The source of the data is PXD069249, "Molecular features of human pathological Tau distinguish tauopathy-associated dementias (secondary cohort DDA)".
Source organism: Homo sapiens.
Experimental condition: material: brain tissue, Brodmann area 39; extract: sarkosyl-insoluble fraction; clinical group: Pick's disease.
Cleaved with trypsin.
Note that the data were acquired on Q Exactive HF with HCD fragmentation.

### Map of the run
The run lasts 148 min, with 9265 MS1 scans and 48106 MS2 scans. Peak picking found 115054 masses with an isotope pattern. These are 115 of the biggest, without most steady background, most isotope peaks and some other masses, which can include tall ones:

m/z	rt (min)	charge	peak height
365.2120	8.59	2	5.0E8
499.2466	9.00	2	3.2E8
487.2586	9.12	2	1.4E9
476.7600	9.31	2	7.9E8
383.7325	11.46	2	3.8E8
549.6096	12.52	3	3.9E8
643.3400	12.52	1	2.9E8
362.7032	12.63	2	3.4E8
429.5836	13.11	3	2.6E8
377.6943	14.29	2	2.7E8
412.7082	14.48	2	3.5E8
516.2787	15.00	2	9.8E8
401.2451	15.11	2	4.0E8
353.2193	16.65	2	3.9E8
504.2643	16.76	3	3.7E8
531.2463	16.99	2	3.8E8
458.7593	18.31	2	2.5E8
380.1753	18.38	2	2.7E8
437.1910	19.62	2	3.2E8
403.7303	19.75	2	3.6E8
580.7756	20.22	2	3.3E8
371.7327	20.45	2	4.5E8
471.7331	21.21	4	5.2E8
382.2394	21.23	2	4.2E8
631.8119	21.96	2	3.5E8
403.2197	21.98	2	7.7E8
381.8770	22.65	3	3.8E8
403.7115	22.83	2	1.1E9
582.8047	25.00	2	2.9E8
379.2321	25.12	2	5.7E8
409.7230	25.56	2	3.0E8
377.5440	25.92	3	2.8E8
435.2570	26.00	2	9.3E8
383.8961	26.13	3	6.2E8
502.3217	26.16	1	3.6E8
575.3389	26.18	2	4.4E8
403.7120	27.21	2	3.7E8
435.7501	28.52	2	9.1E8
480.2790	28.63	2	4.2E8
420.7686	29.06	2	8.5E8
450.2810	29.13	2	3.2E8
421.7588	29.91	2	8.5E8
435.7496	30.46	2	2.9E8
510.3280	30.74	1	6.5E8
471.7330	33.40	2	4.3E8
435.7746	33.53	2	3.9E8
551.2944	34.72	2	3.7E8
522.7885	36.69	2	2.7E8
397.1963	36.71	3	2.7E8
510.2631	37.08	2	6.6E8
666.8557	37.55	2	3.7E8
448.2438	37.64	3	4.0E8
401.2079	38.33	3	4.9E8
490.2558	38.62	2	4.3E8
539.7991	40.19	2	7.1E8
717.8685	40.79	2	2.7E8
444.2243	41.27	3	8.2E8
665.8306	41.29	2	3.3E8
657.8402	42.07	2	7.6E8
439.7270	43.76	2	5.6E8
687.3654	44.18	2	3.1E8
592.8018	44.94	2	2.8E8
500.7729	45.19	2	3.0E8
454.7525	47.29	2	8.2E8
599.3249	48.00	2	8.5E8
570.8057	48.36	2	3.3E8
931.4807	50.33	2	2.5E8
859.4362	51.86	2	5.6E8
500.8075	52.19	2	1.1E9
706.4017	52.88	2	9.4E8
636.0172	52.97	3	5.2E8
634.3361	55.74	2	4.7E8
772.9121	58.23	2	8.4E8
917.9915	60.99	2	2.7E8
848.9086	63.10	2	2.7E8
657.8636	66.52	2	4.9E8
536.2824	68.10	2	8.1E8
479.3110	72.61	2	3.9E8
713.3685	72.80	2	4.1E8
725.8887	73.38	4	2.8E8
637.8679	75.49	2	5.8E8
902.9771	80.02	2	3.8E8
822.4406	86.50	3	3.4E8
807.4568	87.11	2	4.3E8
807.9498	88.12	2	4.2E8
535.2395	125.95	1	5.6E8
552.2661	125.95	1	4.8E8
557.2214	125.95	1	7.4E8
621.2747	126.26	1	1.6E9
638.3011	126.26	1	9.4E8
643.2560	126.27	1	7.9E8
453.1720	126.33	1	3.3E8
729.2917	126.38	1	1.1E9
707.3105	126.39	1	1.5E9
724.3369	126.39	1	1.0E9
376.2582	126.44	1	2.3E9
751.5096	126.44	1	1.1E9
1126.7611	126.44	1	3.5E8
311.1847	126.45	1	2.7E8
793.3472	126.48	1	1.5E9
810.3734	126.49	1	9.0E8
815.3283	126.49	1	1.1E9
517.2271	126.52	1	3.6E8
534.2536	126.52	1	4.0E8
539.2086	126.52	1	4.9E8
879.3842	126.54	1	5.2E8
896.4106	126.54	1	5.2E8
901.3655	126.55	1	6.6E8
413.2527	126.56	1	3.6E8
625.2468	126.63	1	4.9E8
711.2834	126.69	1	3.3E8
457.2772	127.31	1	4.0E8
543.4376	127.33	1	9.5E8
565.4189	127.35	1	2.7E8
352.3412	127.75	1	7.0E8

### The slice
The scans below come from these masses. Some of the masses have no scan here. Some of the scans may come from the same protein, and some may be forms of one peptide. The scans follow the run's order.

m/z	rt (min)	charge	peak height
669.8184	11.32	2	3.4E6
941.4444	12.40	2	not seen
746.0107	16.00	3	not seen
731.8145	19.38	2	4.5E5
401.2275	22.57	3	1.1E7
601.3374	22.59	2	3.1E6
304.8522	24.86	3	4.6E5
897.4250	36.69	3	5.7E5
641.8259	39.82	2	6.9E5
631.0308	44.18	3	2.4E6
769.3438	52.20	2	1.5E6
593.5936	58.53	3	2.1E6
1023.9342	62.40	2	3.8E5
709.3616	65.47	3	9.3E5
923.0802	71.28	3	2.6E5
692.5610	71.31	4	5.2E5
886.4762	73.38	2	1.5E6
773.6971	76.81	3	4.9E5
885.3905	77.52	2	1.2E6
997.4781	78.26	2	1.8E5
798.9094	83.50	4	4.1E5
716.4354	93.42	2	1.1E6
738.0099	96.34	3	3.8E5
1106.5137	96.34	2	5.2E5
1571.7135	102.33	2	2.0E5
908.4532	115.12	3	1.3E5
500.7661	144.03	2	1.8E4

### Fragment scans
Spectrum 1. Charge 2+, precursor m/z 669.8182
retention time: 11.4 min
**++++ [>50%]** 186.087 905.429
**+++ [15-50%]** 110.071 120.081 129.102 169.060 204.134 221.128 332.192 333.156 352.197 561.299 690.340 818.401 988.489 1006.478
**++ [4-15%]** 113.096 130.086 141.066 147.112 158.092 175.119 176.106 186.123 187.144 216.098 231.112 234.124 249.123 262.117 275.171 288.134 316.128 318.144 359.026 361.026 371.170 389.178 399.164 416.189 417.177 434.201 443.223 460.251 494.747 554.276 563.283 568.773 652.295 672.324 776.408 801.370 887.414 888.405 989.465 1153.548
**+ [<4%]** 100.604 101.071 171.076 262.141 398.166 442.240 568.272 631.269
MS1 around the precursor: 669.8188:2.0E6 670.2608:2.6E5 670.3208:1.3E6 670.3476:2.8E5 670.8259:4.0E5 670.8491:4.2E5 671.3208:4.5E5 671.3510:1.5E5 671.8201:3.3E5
Annotation: 147.112 is y1 +K | 204.134 is y2 +G | 275.171 is y3 +A | 332.192 is y4 +G | 460.251 is y5 +Q | 561.299 is y6 +T | 690.340 is y7 +E | 818.401 is y8 +Q | 905.429 is y9 +S | 1006.478 is y10 +T | 1153.548 is y11 +F | 186.087 is b2 +AN | 333.156 is b3 +F | 434.201 is b4 +T | 129.102 is y1-H2O | 130.086 is y1-NH3 | 186.123 is y2-H2O | 443.223 is y5-NH3 | 672.324 is y7-H2O | 801.370 is y8-NH3 | 887.414 is y9-H2O | 888.405 is y9-NH3 | 568.272 is y11-H2O++ | 169.060 is b2-NH3 | 316.128 is b3-NH3 | 416.189 is b4-H2O | 417.177 is b4-NH3 | 158.092 is a2 | 216.098 is internal-SQ | 221.128 is internal-FT-CO | 231.112 is internal-FT-H2O | 234.124 is internal-NF-CO | 249.123 is internal-FT | 262.117 is internal-NF | 101.071 is immonium Q | 120.081 is immonium F | 568.773 is y11-H2O++ isotope
First choice: ANFTSQETQGAGK
Assignment confidence: firm
From: Isoform 2 of Breast carcinoma-amplified sequence 1 (BCAS1, O75363-2) (or a close relative)

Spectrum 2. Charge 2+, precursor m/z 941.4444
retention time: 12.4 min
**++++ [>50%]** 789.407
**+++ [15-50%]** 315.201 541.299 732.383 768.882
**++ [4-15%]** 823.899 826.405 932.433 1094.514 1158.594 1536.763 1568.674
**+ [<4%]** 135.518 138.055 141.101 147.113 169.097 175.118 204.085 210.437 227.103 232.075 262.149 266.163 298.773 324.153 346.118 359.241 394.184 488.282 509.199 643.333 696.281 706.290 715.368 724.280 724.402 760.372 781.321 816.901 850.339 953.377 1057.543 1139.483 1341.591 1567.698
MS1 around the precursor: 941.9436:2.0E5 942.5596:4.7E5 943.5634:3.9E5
Annotation: 147.113 is y1 +K | 315.201 is y3 +PA | 541.299 is y5 +PE | 1057.543 is y10 | 1158.594 is y11 +T | 1536.763 is y15 | 768.882 is y15++ | 232.075 is b2 +GC[Propionamide] | 346.118 is b3 +N | 724.280 is b7 | 953.377 is b9 +TQ | 1139.483 is b11 +SV | 1341.591 is b13 +TT | 1567.698 is b15 +PE | 760.372 is y15-NH3++ | 816.901 is y16-H2O++ | 696.281 is a7 | 932.433 is precursor-H2O++ | 324.153 is internal-PEP
First choice: GC[Propionamide]NPSGHTQSVTTPEPAK
Assignment confidence: firm
From: Isoform 2 of Breast carcinoma-amplified sequence 1 (BCAS1, O75363-2) (or a close relative)

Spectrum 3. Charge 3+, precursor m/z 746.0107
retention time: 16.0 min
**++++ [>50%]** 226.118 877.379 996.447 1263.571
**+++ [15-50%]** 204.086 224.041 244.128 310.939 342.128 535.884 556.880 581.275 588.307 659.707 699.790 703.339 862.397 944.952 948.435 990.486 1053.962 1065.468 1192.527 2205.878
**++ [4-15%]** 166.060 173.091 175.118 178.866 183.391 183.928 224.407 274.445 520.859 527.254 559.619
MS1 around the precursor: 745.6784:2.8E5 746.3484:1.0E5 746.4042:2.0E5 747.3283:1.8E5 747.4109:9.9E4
Annotation: 588.307 is y6 | 703.339 is y7 +D | 877.379 is y8 +C[Propionamide] | 1192.527 is y11 +ESV | 1263.571 is y12 +A | 996.447 is y19++ | 1053.962 is y20++ +D | 244.128 is b2 +KD | 226.118 is b2-H2O | 173.091 is internal-TA | 342.128 is internal-DPE
First choice: KDPEDTASKAESVC[Propionamide]DGQAGQK as its M+1 isotope
Assignment confidence: good
From: Isoform 2 of Breast carcinoma-amplified sequence 1 (BCAS1, O75363-2)

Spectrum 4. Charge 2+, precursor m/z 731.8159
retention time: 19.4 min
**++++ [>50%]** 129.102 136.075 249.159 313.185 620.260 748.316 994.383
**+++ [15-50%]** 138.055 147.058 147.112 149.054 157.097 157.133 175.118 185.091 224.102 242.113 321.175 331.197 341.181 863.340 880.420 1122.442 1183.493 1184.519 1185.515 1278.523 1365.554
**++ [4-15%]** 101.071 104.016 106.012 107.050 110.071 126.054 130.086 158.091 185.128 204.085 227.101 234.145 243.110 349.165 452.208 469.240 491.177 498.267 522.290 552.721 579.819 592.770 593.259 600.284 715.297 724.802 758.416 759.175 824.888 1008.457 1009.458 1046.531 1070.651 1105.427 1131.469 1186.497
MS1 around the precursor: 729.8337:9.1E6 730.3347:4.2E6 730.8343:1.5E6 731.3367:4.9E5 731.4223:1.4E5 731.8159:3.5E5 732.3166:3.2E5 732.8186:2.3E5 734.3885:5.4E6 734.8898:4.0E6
Annotation: 175.118 is y1 +R | 349.165 is y2 +C[Propionamide] | 620.260 is y4 +PC[Propionamide] | 748.316 is y5 +Q | 863.340 is y6 +D | 994.383 is y7 +M | 1122.442 is y8 +Q | 1278.523 is y10 +GV | 1365.554 is y11 +S | 185.091 is b2 +PS | 242.113 is b3 +G | 341.181 is b4 +V | 469.240 is b5 +Q | 600.284 is b6 +M | 715.297 is b7 +D | 158.091 is y1-NH3 | 1105.427 is y8-NH3 | 552.721 is y8-H2O++ | 224.102 is b3-H2O | 452.208 is b5-NH3 | 157.097 is a2 | 313.185 is a4 | 101.071 is immonium Q
First choice: PSGVQMDQPC[Propionamide]C[Propionamide]R
Assignment confidence: firm
From: Endophilin-A1 (SH3GL2, Q99962)

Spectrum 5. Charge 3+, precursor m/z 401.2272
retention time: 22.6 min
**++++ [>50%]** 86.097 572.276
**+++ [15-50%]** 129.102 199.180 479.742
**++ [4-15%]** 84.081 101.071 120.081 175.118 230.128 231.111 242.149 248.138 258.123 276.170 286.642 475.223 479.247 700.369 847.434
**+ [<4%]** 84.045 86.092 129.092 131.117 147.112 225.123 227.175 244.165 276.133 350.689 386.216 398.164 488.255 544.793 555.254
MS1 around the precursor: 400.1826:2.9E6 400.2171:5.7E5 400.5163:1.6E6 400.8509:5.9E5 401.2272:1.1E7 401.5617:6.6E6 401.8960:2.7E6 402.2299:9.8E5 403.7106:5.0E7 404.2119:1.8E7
Annotation: 175.118 is y1 +R | 475.223 is y4 +GQD | 572.276 is y5 +P | 286.642 is y5++ | 700.369 is y6 +K | 350.689 is y6++ | 847.434 is y7 +F | 488.255 is y8++ +Q | 544.793 is y9++ +I | 227.175 is b2 +II | 555.254 is y5-NH3 | 479.247 is y8-H2O++ | 479.742 is y8-NH3++ | 199.180 is a2 | 242.149 is internal-IQ | 248.138 is internal-QF-CO | 276.133 is internal-QF | 276.170 is internal-FK | 398.164 is internal-PGQD | 84.045 is immonium Q-NH3 | 84.081 is immonium K-NH3 | 86.097 is immonium L/I | 101.071 is immonium Q | 120.081 is immonium F
First choice: IIQFKPGQDR
Assignment confidence: firm
From: Glucosamine-6-phosphate deaminase 2 (GNPDA2, Q8TDQ7)

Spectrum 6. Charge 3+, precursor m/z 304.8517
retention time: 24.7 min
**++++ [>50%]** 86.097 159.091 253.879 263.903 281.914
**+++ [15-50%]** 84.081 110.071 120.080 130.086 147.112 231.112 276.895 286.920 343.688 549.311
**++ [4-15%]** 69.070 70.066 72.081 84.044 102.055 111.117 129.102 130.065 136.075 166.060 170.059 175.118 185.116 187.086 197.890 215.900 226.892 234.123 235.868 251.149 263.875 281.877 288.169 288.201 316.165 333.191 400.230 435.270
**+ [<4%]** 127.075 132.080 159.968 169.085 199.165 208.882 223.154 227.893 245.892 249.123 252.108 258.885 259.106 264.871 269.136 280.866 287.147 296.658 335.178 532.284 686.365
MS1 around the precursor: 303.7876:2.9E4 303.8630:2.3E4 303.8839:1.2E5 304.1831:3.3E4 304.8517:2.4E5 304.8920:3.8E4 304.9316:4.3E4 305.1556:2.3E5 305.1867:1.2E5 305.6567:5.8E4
Annotation: 175.118 is y1 +R | 288.201 is y2 +I | 435.270 is y3 +F | 549.311 is y4 +N | 686.365 is y5 +H | 343.688 is y5++ | 400.230 is y6++ +I | 532.284 is y4-NH3 | 335.178 is y5-NH3++ | 86.097 is immonium L/I | 110.071 is immonium H | 120.080 is immonium F
First choice: IIHNFIR
Assignment confidence: firm
From: LanC-like protein 2 (LANCL2, Q9NS86)

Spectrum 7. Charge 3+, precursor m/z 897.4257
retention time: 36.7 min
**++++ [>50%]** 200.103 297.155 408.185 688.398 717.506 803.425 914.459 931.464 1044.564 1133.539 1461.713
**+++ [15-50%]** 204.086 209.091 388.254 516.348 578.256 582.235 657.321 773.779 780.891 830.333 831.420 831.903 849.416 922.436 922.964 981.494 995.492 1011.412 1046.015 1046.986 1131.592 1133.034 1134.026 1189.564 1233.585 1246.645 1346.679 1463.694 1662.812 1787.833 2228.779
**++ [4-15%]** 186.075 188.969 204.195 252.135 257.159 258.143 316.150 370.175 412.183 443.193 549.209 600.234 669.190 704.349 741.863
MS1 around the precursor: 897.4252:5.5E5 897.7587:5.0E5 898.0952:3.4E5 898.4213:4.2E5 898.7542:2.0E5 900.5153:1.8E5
Annotation: 388.254 is y3 +LQK | 516.348 is y4 +K | 688.398 is y6 +GD | 803.425 is y7 +N[Deamidated] | 1044.564 is y9 +LQ | 1131.592 is y10 +S | 1346.679 is y12 +TN | 1461.713 is y13 +D | 780.891 is y14++ +V | 831.420 is y15++ +T | 995.492 is y18++ +EQA | 1046.015 is y19++ +T | 1133.034 is y20++ +C[Propionamide] | 600.234 is b5 | 830.333 is b7 +TE | 257.159 is y2-H2O | 258.143 is y2-NH3 | 914.459 is y8-NH3 | 209.091 is b2-H2O | 408.185 is b4-H2O | 582.235 is b5-H2O | 1011.412 is b9-H2O | 200.103 is internal-AQ | 297.155 is internal-PAQ | 316.150 is internal-TVD
First choice: EPAQC[Propionamide]TEQATVDTNSLQN[Deamidated]GDKLQK
Assignment confidence: firm
From: Isoform 2 of Breast carcinoma-amplified sequence 1 (BCAS1, O75363-2) (or a close relative)

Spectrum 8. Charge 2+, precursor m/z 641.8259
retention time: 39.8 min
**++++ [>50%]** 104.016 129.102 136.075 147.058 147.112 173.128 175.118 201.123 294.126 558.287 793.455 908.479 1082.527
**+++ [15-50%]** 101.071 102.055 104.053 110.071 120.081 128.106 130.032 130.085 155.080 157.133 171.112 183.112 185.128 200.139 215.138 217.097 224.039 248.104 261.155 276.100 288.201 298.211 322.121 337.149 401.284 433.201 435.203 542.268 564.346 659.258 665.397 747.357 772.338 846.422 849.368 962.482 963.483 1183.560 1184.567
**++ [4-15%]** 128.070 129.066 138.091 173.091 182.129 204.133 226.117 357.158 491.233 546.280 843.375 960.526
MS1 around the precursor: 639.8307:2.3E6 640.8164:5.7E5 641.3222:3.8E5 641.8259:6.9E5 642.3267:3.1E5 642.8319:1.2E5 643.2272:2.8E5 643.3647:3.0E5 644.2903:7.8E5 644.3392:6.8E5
Annotation: 175.118 is y1 +R | 288.201 is y2 +L | 401.284 is y3 +L | 564.346 is y4 +Y | 665.397 is y5 +T | 793.455 is y6 +Q | 908.479 is y7 +D | 1082.527 is y8 +C[Propionamide] | 1183.560 is y9 +T | 201.123 is b2 +VT | 183.112 is b2-H2O | 357.158 is b3-H2O | 173.128 is a2 | 101.071 is immonium Q | 136.075 is immonium Y | 1184.567 is y9 isotope
First choice: VTC[Propionamide]DQTYLLR
Assignment confidence: firm
From: LanC-like protein 2 (LANCL2, Q9NS86)

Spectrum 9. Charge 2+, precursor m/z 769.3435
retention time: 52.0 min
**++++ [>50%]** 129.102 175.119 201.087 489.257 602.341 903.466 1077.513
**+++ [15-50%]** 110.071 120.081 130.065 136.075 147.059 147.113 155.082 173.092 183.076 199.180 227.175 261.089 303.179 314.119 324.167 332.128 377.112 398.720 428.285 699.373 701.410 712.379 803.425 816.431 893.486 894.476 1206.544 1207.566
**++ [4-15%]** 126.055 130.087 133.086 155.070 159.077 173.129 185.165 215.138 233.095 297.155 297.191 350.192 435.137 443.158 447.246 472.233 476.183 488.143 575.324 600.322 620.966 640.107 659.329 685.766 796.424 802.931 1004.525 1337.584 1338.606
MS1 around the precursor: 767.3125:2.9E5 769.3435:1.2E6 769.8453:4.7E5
Annotation: 175.119 is y1 +R | 303.179 is y2 +Q | 489.257 is y3 +W | 602.341 is y4 +I | 701.410 is y5 +V | 816.431 is y6 +D | 903.466 is y7 +S | 1077.513 is y8 +C[Propionamide] | 1206.544 is y9 +E | 1337.584 is y10 +M | 201.087 is b2 +EA | 332.128 is b3 +M | 472.233 is y3-NH3 | 183.076 is b2-H2O | 314.119 is b3-H2O | 443.158 is b4-H2O | 173.092 is a2 | 233.095 is internal-ME-CO | 261.089 is internal-ME | 377.112 is internal-C[Propionamide]SD | 435.137 is internal-MEC[Propionamide] | 476.183 is internal-C[Propionamide]SDV
First choice: EAMEC[Propionamide]SDVIWQR
Assignment confidence: firm
From: LanC-like protein 2 (LANCL2, Q9NS86)

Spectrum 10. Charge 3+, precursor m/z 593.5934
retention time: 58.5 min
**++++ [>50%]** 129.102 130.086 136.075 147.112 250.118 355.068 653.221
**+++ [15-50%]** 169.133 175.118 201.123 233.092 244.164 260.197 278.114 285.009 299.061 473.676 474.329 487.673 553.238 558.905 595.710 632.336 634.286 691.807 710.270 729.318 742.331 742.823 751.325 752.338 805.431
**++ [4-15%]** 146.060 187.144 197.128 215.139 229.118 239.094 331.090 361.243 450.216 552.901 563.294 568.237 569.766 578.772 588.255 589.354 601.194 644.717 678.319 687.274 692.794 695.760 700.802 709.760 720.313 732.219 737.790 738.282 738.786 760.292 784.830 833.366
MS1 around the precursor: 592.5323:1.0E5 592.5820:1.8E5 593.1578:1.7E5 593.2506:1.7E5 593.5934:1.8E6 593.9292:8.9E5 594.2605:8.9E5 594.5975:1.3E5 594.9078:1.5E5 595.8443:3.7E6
Annotation: 147.112 is y1 +K | 260.197 is y2 +I | 361.243 is y3 +T | 474.329 is y4 +L | 589.354 is y5 +D | 805.431 is y7 +TD | 700.802 is y12++ | 751.325 is y13++ +T | 278.114 is b2 +NY | 732.219 is b6 | 129.102 is y1-H2O | 130.086 is y1-NH3 | 691.807 is y12-H2O++ | 742.331 is y13-H2O++ | 742.823 is y13-NH3++ | 250.118 is a2 | 136.075 is immonium Y
First choice: NYTDEAIETDDLTIK + a calcium ion in place of two protons (+37.947 Da) (site open)
Assignment confidence: good
From: Proteasome subunit alpha type-7 (PSMA7, O14818)

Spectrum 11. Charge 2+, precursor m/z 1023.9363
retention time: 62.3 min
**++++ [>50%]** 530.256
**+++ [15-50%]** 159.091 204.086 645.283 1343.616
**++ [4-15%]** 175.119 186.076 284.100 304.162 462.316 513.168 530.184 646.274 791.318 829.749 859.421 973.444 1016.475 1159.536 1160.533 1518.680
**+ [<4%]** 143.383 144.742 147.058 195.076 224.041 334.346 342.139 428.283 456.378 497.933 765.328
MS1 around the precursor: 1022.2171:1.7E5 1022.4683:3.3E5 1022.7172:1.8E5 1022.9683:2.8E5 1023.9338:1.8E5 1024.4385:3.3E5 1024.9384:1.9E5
Annotation: 175.119 is y1 +R | 304.162 is y2 +E | 530.256 is y4 +PE | 645.283 is y5 +D | 859.421 is y7 +TI | 973.444 is y8 +N | 1159.536 is y9 +W | 1343.616 is y11 +PS | 284.100 is b2-NH3 | 513.168 is b4-NH3 | 159.091 is immonium W | 1160.533 is y9 isotope
First choice: WNDNC[Propionamide]PSWNTIDPEER
Assignment confidence: firm
From: Calpain-2 catalytic subunit (CAPN2, P17655)

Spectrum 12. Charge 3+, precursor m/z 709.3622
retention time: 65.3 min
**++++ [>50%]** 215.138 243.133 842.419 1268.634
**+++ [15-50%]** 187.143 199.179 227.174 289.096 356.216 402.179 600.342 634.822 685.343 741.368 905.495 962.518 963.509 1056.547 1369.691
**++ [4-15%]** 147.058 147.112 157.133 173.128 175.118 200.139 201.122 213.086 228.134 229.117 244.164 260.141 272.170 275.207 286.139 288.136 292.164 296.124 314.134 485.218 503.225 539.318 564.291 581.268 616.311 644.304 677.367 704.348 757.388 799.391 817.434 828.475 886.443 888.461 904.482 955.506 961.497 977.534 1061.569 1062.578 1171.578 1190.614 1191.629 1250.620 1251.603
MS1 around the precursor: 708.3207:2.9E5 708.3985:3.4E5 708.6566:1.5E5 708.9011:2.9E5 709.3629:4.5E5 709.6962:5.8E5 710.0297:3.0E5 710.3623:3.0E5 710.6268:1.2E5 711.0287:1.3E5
Annotation: 147.112 is y1 +K | 275.207 is y2 +K | 539.318 is y4 +TY | 741.368 is y6 +SD | 842.419 is y7 +T | 1056.547 is y9 +TL | 1268.634 is y11 +PD | 634.822 is y11++ | 1369.691 is y12 +T | 685.343 is y12++ | 243.133 is b2 +LE | 356.216 is b3 +I | 644.304 is b5 +C[Propionamide]N | 757.388 is b6 +L | 1171.578 is b10 | 1250.620 is y11-H2O | 1251.603 is y11-NH3 | 215.138 is a2 | 616.311 is a5 | 200.139 is internal-NL-CO | 213.086 is internal-PD | 228.134 is internal-NL | 260.141 is internal-IC[Propionamide]-CO | 288.136 is internal-IC[Propionamide] | 289.096 is internal-C[Propionamide]N | 292.164 is internal-YK | 296.124 is internal-TPD-H2O | 314.134 is internal-TPD | 402.179 is internal-IC[Propionamide]N | 503.225 is internal-C[Propionamide]NLT
First choice: LEIC[Propionamide]NLTPDTLTSDTYKK
Assignment confidence: firm
From: Calpain-2 catalytic subunit (CAPN2, P17655)

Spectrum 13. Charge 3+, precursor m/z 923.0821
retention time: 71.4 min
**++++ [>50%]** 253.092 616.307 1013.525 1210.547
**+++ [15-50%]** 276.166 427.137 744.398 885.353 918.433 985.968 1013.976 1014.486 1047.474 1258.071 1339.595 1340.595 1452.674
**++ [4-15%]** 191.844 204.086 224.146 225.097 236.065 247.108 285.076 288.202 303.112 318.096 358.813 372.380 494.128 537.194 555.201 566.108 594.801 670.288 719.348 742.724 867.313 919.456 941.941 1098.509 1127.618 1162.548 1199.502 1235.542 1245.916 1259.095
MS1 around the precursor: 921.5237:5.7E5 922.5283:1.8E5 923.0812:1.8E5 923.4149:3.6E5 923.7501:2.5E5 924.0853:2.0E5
Annotation: 276.166 is y2 +TR | 616.307 is y5 +PNE | 744.398 is y6 +K | 918.433 is y7 +C[Propionamide] | 1047.474 is y8 +E | 1210.547 is y9 +Y | 1339.595 is y10 +E | 670.288 is y10++ | 1452.674 is y11 +I | 941.941 is y15++ | 1013.976 is y17++ +GS | 1258.071 is y20++ +C[Propionamide]QW | 253.092 is b2 +DH | 427.137 is b3 +C[Propionamide] | 555.201 is b4 +Q | 1098.509 is y18-NH3++ | 1162.548 is y19-NH3++ | 537.194 is b4-H2O | 867.313 is b7-H2O | 225.097 is a2 | 303.112 is internal-C[Propionamide]Q | 1014.486 is y17++ isotope | 1340.595 is y10 isotope
First choice: DHC[Propionamide]QWGSPFSVIEYEC[Propionamide]KPNETR
Assignment confidence: firm
From: CB1 cannabinoid receptor-interacting protein 1 (CNRIP1, Q96F85)

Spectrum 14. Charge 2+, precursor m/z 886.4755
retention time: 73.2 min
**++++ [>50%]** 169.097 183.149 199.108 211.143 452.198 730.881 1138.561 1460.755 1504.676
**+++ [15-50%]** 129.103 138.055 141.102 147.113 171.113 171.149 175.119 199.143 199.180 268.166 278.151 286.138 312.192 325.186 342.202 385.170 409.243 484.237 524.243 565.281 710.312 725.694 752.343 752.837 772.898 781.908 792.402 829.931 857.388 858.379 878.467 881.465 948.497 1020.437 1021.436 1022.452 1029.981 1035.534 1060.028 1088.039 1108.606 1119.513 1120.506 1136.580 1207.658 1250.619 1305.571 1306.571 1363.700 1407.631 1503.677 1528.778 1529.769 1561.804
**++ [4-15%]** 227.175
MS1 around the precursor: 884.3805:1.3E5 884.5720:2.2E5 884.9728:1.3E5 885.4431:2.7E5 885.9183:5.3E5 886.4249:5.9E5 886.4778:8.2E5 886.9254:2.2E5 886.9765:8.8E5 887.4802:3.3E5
Annotation: 147.113 is y1 +K | 278.151 is y2 +M | 452.198 is y3 +C[Propionamide] | 565.281 is y4 +I | 792.402 is y6 +QV | 948.497 is y8 +GV | 1035.534 is y9 +S | 1136.580 is y10 +T | 1250.619 is y11 +N | 1363.700 is y12 +L | 1460.755 is y13 +P | 730.881 is y13++ | 1561.804 is y14 +T | 829.931 is y15++ +P | 211.143 is b2 +IP | 312.192 is b3 +T | 409.243 is b4 +P | 881.465 is b9 | 1108.606 is b11 +VQ | 1207.658 is b12 +V | 129.103 is y1-H2O | 772.898 is y14-NH3++ | 183.149 is a2 | 171.113 is internal-PT-CO | 199.108 is internal-PT | 325.186 is internal-PLN
First choice: IPTPLNTSGVQVIC[Propionamide]MK
Assignment confidence: firm
From: AP-2 complex subunit mu (AP2M1, Q96CW1)
Probably mixed in: APVPTGEVYFADSFDR [z=2] - 169.097 is b2 | 175.119 is y1 | 268.166 is b3 | 524.243 is y4 | 710.312 is y6 | 1020.437 is y8 | 1119.513 is y9 | 1305.571 is y11 | 1503.677 is y13

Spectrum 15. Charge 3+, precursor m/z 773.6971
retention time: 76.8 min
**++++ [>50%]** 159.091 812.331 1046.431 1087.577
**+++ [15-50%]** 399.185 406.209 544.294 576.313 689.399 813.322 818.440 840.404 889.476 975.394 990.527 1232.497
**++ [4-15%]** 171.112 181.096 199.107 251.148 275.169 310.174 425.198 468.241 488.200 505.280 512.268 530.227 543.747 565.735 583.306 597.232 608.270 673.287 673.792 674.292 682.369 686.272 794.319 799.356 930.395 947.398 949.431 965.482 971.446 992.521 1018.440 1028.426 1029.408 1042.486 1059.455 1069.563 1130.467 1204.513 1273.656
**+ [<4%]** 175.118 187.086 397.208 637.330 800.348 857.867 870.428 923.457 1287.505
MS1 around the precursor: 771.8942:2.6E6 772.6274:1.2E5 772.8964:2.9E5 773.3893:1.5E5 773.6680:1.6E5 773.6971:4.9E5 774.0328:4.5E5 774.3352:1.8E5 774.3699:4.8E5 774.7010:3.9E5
Annotation: 275.169 is y3 +GAK | 406.209 is y4 +M | 505.280 is y5 +V | 576.313 is y6 +A | 689.399 is y7 +I | 818.440 is y8 +E | 889.476 is y9 +A | 990.527 is y10 +T | 1087.577 is y11 +P | 544.294 is y11++ | 1273.656 is y12 +W | 637.330 is y12++ | 251.148 is b2 +HL | 425.198 is b3 +C[Propionamide] | 812.331 is b7 | 975.394 is b8 +Y | 488.200 is b8++ | 1046.431 is b9 +A | 1232.497 is b10 +W | 1069.563 is y11-H2O | 794.319 is b7-H2O | 1028.426 is b9-H2O | 1029.408 is b9-NH3 | 947.398 is a8 | 1018.440 is a9 | 1204.513 is a10 | 171.112 is internal-AV | 181.096 is internal-PT-H2O | 199.107 is internal-PT | 399.185 is internal-PTAE | 512.268 is internal-PTAEI | 583.306 is internal-PTAEIA | 159.091 is immonium W
First choice: HLC[Propionamide]GDTNYAWPTAEIAVMGAK
Assignment confidence: good
From: Propionyl-CoA carboxylase beta chain, mitochondrial (PCCB, P05166)

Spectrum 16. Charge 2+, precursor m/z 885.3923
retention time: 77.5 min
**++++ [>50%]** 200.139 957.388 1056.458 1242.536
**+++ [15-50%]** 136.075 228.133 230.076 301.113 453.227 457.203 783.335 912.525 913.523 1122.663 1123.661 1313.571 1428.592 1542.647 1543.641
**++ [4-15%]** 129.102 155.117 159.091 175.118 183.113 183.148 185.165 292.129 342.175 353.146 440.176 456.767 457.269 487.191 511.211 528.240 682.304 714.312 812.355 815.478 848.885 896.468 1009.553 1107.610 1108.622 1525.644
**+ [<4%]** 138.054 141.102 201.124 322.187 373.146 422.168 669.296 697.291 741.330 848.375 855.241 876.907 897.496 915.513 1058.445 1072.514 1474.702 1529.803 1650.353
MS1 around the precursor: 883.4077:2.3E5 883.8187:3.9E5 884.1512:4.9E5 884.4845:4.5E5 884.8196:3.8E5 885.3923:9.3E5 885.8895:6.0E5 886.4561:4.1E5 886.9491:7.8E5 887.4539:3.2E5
Annotation: 175.118 is y1 +R | 322.187 is y2 +F | 453.227 is y3 +M | 957.388 is y7 | 1056.458 is y8 +V | 1242.536 is y9 +W | 1313.571 is y10 +A | 1428.592 is y11 +D | 1542.647 is y12 +N | 228.133 is b2 +NI | 342.175 is b3 +N | 457.203 is b4 +D | 528.240 is b5 +A | 714.312 is b6 +W | 440.176 is b4-NH3 | 511.211 is b5-NH3 | 697.291 is b6-NH3 | 200.139 is a2 | 230.076 is internal-ND | 301.113 is internal-NDA | 373.146 is internal-DAW | 487.191 is internal-NDAW | 159.091 is immonium W | 1543.641 is y12 isotope
First choice: NINDAWVC[Propionamide]TNDMFR
Assignment confidence: firm
From: Nuclear transport factor 2 (NUTF2, P61970)

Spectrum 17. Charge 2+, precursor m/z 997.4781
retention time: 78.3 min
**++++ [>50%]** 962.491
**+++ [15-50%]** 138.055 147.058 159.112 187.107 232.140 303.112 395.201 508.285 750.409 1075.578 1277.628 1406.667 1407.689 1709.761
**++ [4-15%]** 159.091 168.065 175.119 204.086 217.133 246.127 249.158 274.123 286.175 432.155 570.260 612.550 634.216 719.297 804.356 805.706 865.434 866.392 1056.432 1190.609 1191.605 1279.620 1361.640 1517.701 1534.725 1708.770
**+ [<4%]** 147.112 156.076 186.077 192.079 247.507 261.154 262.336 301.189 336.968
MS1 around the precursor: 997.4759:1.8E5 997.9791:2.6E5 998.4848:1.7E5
Annotation: 175.119 is y1 +R | 232.140 is y2 +G | 395.201 is y3 +Y | 508.285 is y4 +L | 750.409 is y6 +EL | 865.434 is y7 +D | 962.491 is y8 +P | 1075.578 is y9 +L | 1190.609 is y10 +D | 1277.628 is y11 +S | 1406.667 is y12 +E | 1534.725 is y13 +Q | 1708.770 is y14 +C[Propionamide] | 187.107 is b2 +SV | 286.175 is b3 +V | 804.356 is b7 | 1517.701 is y13-NH3 | 570.260 is b5-H2O | 159.112 is a2 | 246.127 is internal-VC[Propionamide]-CO | 274.123 is internal-VC[Propionamide] | 303.112 is internal-C[Propionamide]Q | 432.155 is internal-C[Propionamide]QE | 1709.761 is y14 isotope
First choice: SVVC[Propionamide]QESDLPDELLYGR
Assignment confidence: firm
From: LanC-like protein 2 (LANCL2, Q9NS86)

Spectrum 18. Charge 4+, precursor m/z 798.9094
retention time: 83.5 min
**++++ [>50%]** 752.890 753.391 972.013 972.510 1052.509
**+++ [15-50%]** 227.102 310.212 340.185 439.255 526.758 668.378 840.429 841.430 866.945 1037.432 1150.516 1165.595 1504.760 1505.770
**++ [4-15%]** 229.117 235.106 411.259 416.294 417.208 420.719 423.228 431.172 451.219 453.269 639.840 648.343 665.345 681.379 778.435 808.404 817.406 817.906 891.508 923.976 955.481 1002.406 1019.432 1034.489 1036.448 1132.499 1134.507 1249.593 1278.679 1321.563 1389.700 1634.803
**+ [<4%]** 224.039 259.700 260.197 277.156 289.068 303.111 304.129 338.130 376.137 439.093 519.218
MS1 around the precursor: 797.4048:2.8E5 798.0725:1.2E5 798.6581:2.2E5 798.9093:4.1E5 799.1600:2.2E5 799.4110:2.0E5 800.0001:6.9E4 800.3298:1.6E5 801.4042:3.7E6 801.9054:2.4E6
Annotation: no assignments
First choice: not identified

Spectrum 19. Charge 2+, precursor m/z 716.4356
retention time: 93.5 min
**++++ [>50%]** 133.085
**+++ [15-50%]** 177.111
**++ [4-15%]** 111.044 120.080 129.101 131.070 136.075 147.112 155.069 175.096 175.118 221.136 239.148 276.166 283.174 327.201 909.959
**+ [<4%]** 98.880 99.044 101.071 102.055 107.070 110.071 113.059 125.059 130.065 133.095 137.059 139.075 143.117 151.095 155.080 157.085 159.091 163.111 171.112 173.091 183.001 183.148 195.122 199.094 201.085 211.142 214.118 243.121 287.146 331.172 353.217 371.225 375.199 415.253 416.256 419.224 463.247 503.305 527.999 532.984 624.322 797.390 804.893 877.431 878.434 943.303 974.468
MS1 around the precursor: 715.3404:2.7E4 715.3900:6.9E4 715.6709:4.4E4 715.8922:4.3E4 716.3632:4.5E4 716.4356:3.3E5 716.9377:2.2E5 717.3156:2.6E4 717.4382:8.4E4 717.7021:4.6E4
Annotation: no assignments
First choice: no peptide assigned

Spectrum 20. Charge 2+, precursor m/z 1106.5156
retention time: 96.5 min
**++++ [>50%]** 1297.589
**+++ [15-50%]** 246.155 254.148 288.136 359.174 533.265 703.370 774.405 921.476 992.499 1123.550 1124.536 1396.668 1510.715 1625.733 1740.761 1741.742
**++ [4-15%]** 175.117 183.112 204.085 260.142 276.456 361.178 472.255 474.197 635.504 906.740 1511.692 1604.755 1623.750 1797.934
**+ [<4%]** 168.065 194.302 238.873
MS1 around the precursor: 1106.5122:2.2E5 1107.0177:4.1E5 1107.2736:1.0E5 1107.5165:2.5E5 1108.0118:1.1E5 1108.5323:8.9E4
Annotation: 175.117 is y1 +R | 246.155 is y2 +A | 361.178 is y3 +D | 533.265 is y5 +TA | 703.370 is y7 +GL | 774.405 is y8 +A | 921.476 is y9 +F | 992.499 is y10 +A | 1123.550 is y11 +M | 1297.589 is y12 +C[Propionamide] | 1396.668 is y13 +V | 1510.715 is y14 +N | 1625.733 is y15 +D | 1740.761 is y16 +D | 288.136 is b2 +IC[Propionamide] | 359.174 is b3 +A | 472.255 is b4 +L | 260.142 is a2 | 474.197 is internal-C[Propionamide]ALD
First choice: IC[Propionamide]ALDDNVC[Propionamide]MAFAGLTADAR
Assignment confidence: firm
From: Proteasome subunit alpha type-7 (PSMA7, O14818)

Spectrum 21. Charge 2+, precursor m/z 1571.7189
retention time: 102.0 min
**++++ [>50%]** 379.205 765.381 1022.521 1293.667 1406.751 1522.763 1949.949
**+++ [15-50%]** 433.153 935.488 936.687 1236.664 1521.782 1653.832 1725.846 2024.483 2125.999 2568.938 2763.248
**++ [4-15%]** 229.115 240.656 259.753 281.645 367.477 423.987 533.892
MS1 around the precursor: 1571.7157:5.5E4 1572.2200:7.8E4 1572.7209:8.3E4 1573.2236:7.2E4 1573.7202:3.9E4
Annotation: 379.205 is y3 +GFR | 765.381 is y7 | 935.488 is y9 +GI | 1022.521 is y10 +S | 1293.667 is y13 +GTL | 1406.751 is y14 +L | 1521.782 is y15 +D | 1949.949 is y19 | 229.115 is b2 +EV | 433.153 is internal-TSED
First choice: EVVTSEDGSDC[Propionamide]PEAMDLGTLSGIGTLDGFR
Assignment confidence: good
From: Fibrinogen alpha chain (FGA, P02671)

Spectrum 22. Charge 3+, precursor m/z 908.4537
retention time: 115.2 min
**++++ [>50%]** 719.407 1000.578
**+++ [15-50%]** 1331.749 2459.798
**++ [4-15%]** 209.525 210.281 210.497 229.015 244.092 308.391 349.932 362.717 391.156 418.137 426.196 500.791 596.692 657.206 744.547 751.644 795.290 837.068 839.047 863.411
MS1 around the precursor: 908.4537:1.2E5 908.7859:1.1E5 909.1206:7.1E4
Annotation: 719.407 is y7 | 1000.578 is y10 +PAI | 500.791 is y10++ | 244.092 is b2 +NE | 418.137 is b3 +C[Propionamide]
First choice: NEC[Propionamide]LEAGTLFQDPSFPAIPSALGFK
Assignment confidence: tentative
From: Calpain-2 catalytic subunit (CAPN2, P17655), if the peptide is right

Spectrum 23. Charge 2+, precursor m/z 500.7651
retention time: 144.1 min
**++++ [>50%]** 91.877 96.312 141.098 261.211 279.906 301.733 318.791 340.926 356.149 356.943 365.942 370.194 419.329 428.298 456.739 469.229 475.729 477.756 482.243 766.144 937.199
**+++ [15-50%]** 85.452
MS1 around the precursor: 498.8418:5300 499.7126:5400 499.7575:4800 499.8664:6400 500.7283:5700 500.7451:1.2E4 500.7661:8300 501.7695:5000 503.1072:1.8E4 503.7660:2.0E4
Annotation: no assignments
First choice: unassigned

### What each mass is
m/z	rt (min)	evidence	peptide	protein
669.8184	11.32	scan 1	ANFTSQETQGAGK	BCAS1 (or a close relative)
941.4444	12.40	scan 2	GC[Propionamide]NPSGHTQSVTTPEPAK	BCAS1 (or a close relative)
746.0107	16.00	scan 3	KDPEDTASKAESVC[Propionamide]DGQAGQK as its M+1 isotope	BCAS1
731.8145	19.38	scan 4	PSGVQMDQPC[Propionamide]C[Propionamide]R	SH3GL2
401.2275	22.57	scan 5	IIQFKPGQDR	GNPDA2
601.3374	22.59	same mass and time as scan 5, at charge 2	IIQFKPGQDR	GNPDA2
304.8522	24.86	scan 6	IIHNFIR	LANCL2
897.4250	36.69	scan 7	EPAQC[Propionamide]TEQATVDTNSLQN[Deamidated]GDKLQK	BCAS1 (or a close relative)
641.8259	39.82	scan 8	VTC[Propionamide]DQTYLLR	LANCL2
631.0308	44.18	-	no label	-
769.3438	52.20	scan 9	EAMEC[Propionamide]SDVIWQR	LANCL2
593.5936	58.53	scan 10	NYTDEAIETDDLTIK + a calcium ion in place of two protons (+37.947 Da) (site open)	PSMA7
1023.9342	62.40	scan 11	WNDNC[Propionamide]PSWNTIDPEER	CAPN2
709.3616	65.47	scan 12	LEIC[Propionamide]NLTPDTLTSDTYKK	CAPN2
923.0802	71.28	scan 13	DHC[Propionamide]QWGSPFSVIEYEC[Propionamide]KPNETR	CNRIP1
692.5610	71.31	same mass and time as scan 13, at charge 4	DHC[Propionamide]QWGSPFSVIEYEC[Propionamide]KPNETR	CNRIP1
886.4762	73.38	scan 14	IPTPLNTSGVQVIC[Propionamide]MK	AP2M1
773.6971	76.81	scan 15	HLC[Propionamide]GDTNYAWPTAEIAVMGAK	PCCB
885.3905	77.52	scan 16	NINDAWVC[Propionamide]TNDMFR	NUTF2
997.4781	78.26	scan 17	SVVC[Propionamide]QESDLPDELLYGR	LANCL2
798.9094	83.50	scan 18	no label	-
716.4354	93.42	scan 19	no label	-
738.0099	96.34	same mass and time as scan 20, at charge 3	IC[Propionamide]ALDDNVC[Propionamide]MAFAGLTADAR	PSMA7
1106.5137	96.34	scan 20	IC[Propionamide]ALDDNVC[Propionamide]MAFAGLTADAR	PSMA7
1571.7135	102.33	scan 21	EVVTSEDGSDC[Propionamide]PEAMDLGTLSGIGTLDGFR	FGA
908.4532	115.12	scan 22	NEC[Propionamide]LEAGTLFQDPSFPAIPSALGFK (uncertain)	CAPN2, if the peptide is right
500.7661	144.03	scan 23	no label	-

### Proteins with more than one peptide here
- Scans 1, 2, 3 and 7: 4 peptides of Isoform 2 of Breast carcinoma-amplified sequence 1 (BCAS1, O75363-2). These scans cover residues 304-324, 371-383, 387-404 and 530-553 of its 614 residues. 3 of the peptides could also come from a close relative.
- Scans 6, 8, 9 and 17: 4 peptides of LanC-like protein 2 (LANCL2, Q9NS86). These scans cover residues 69-75, 119-128, 184-200 and 346-357 of its 450 residues.
- Scans 10 and 20: 2 peptides of Proteasome subunit alpha type-7 (PSMA7, O14818). These scans cover residues 62-81 and 175-189 of its 248 residues.
- Scans 11 and 12: 2 peptides of Calpain-2 catalytic subunit (CAPN2, P17655). These scans cover residues 297-312 and 338-355 of its 700 residues. Scan 22 may belong here too.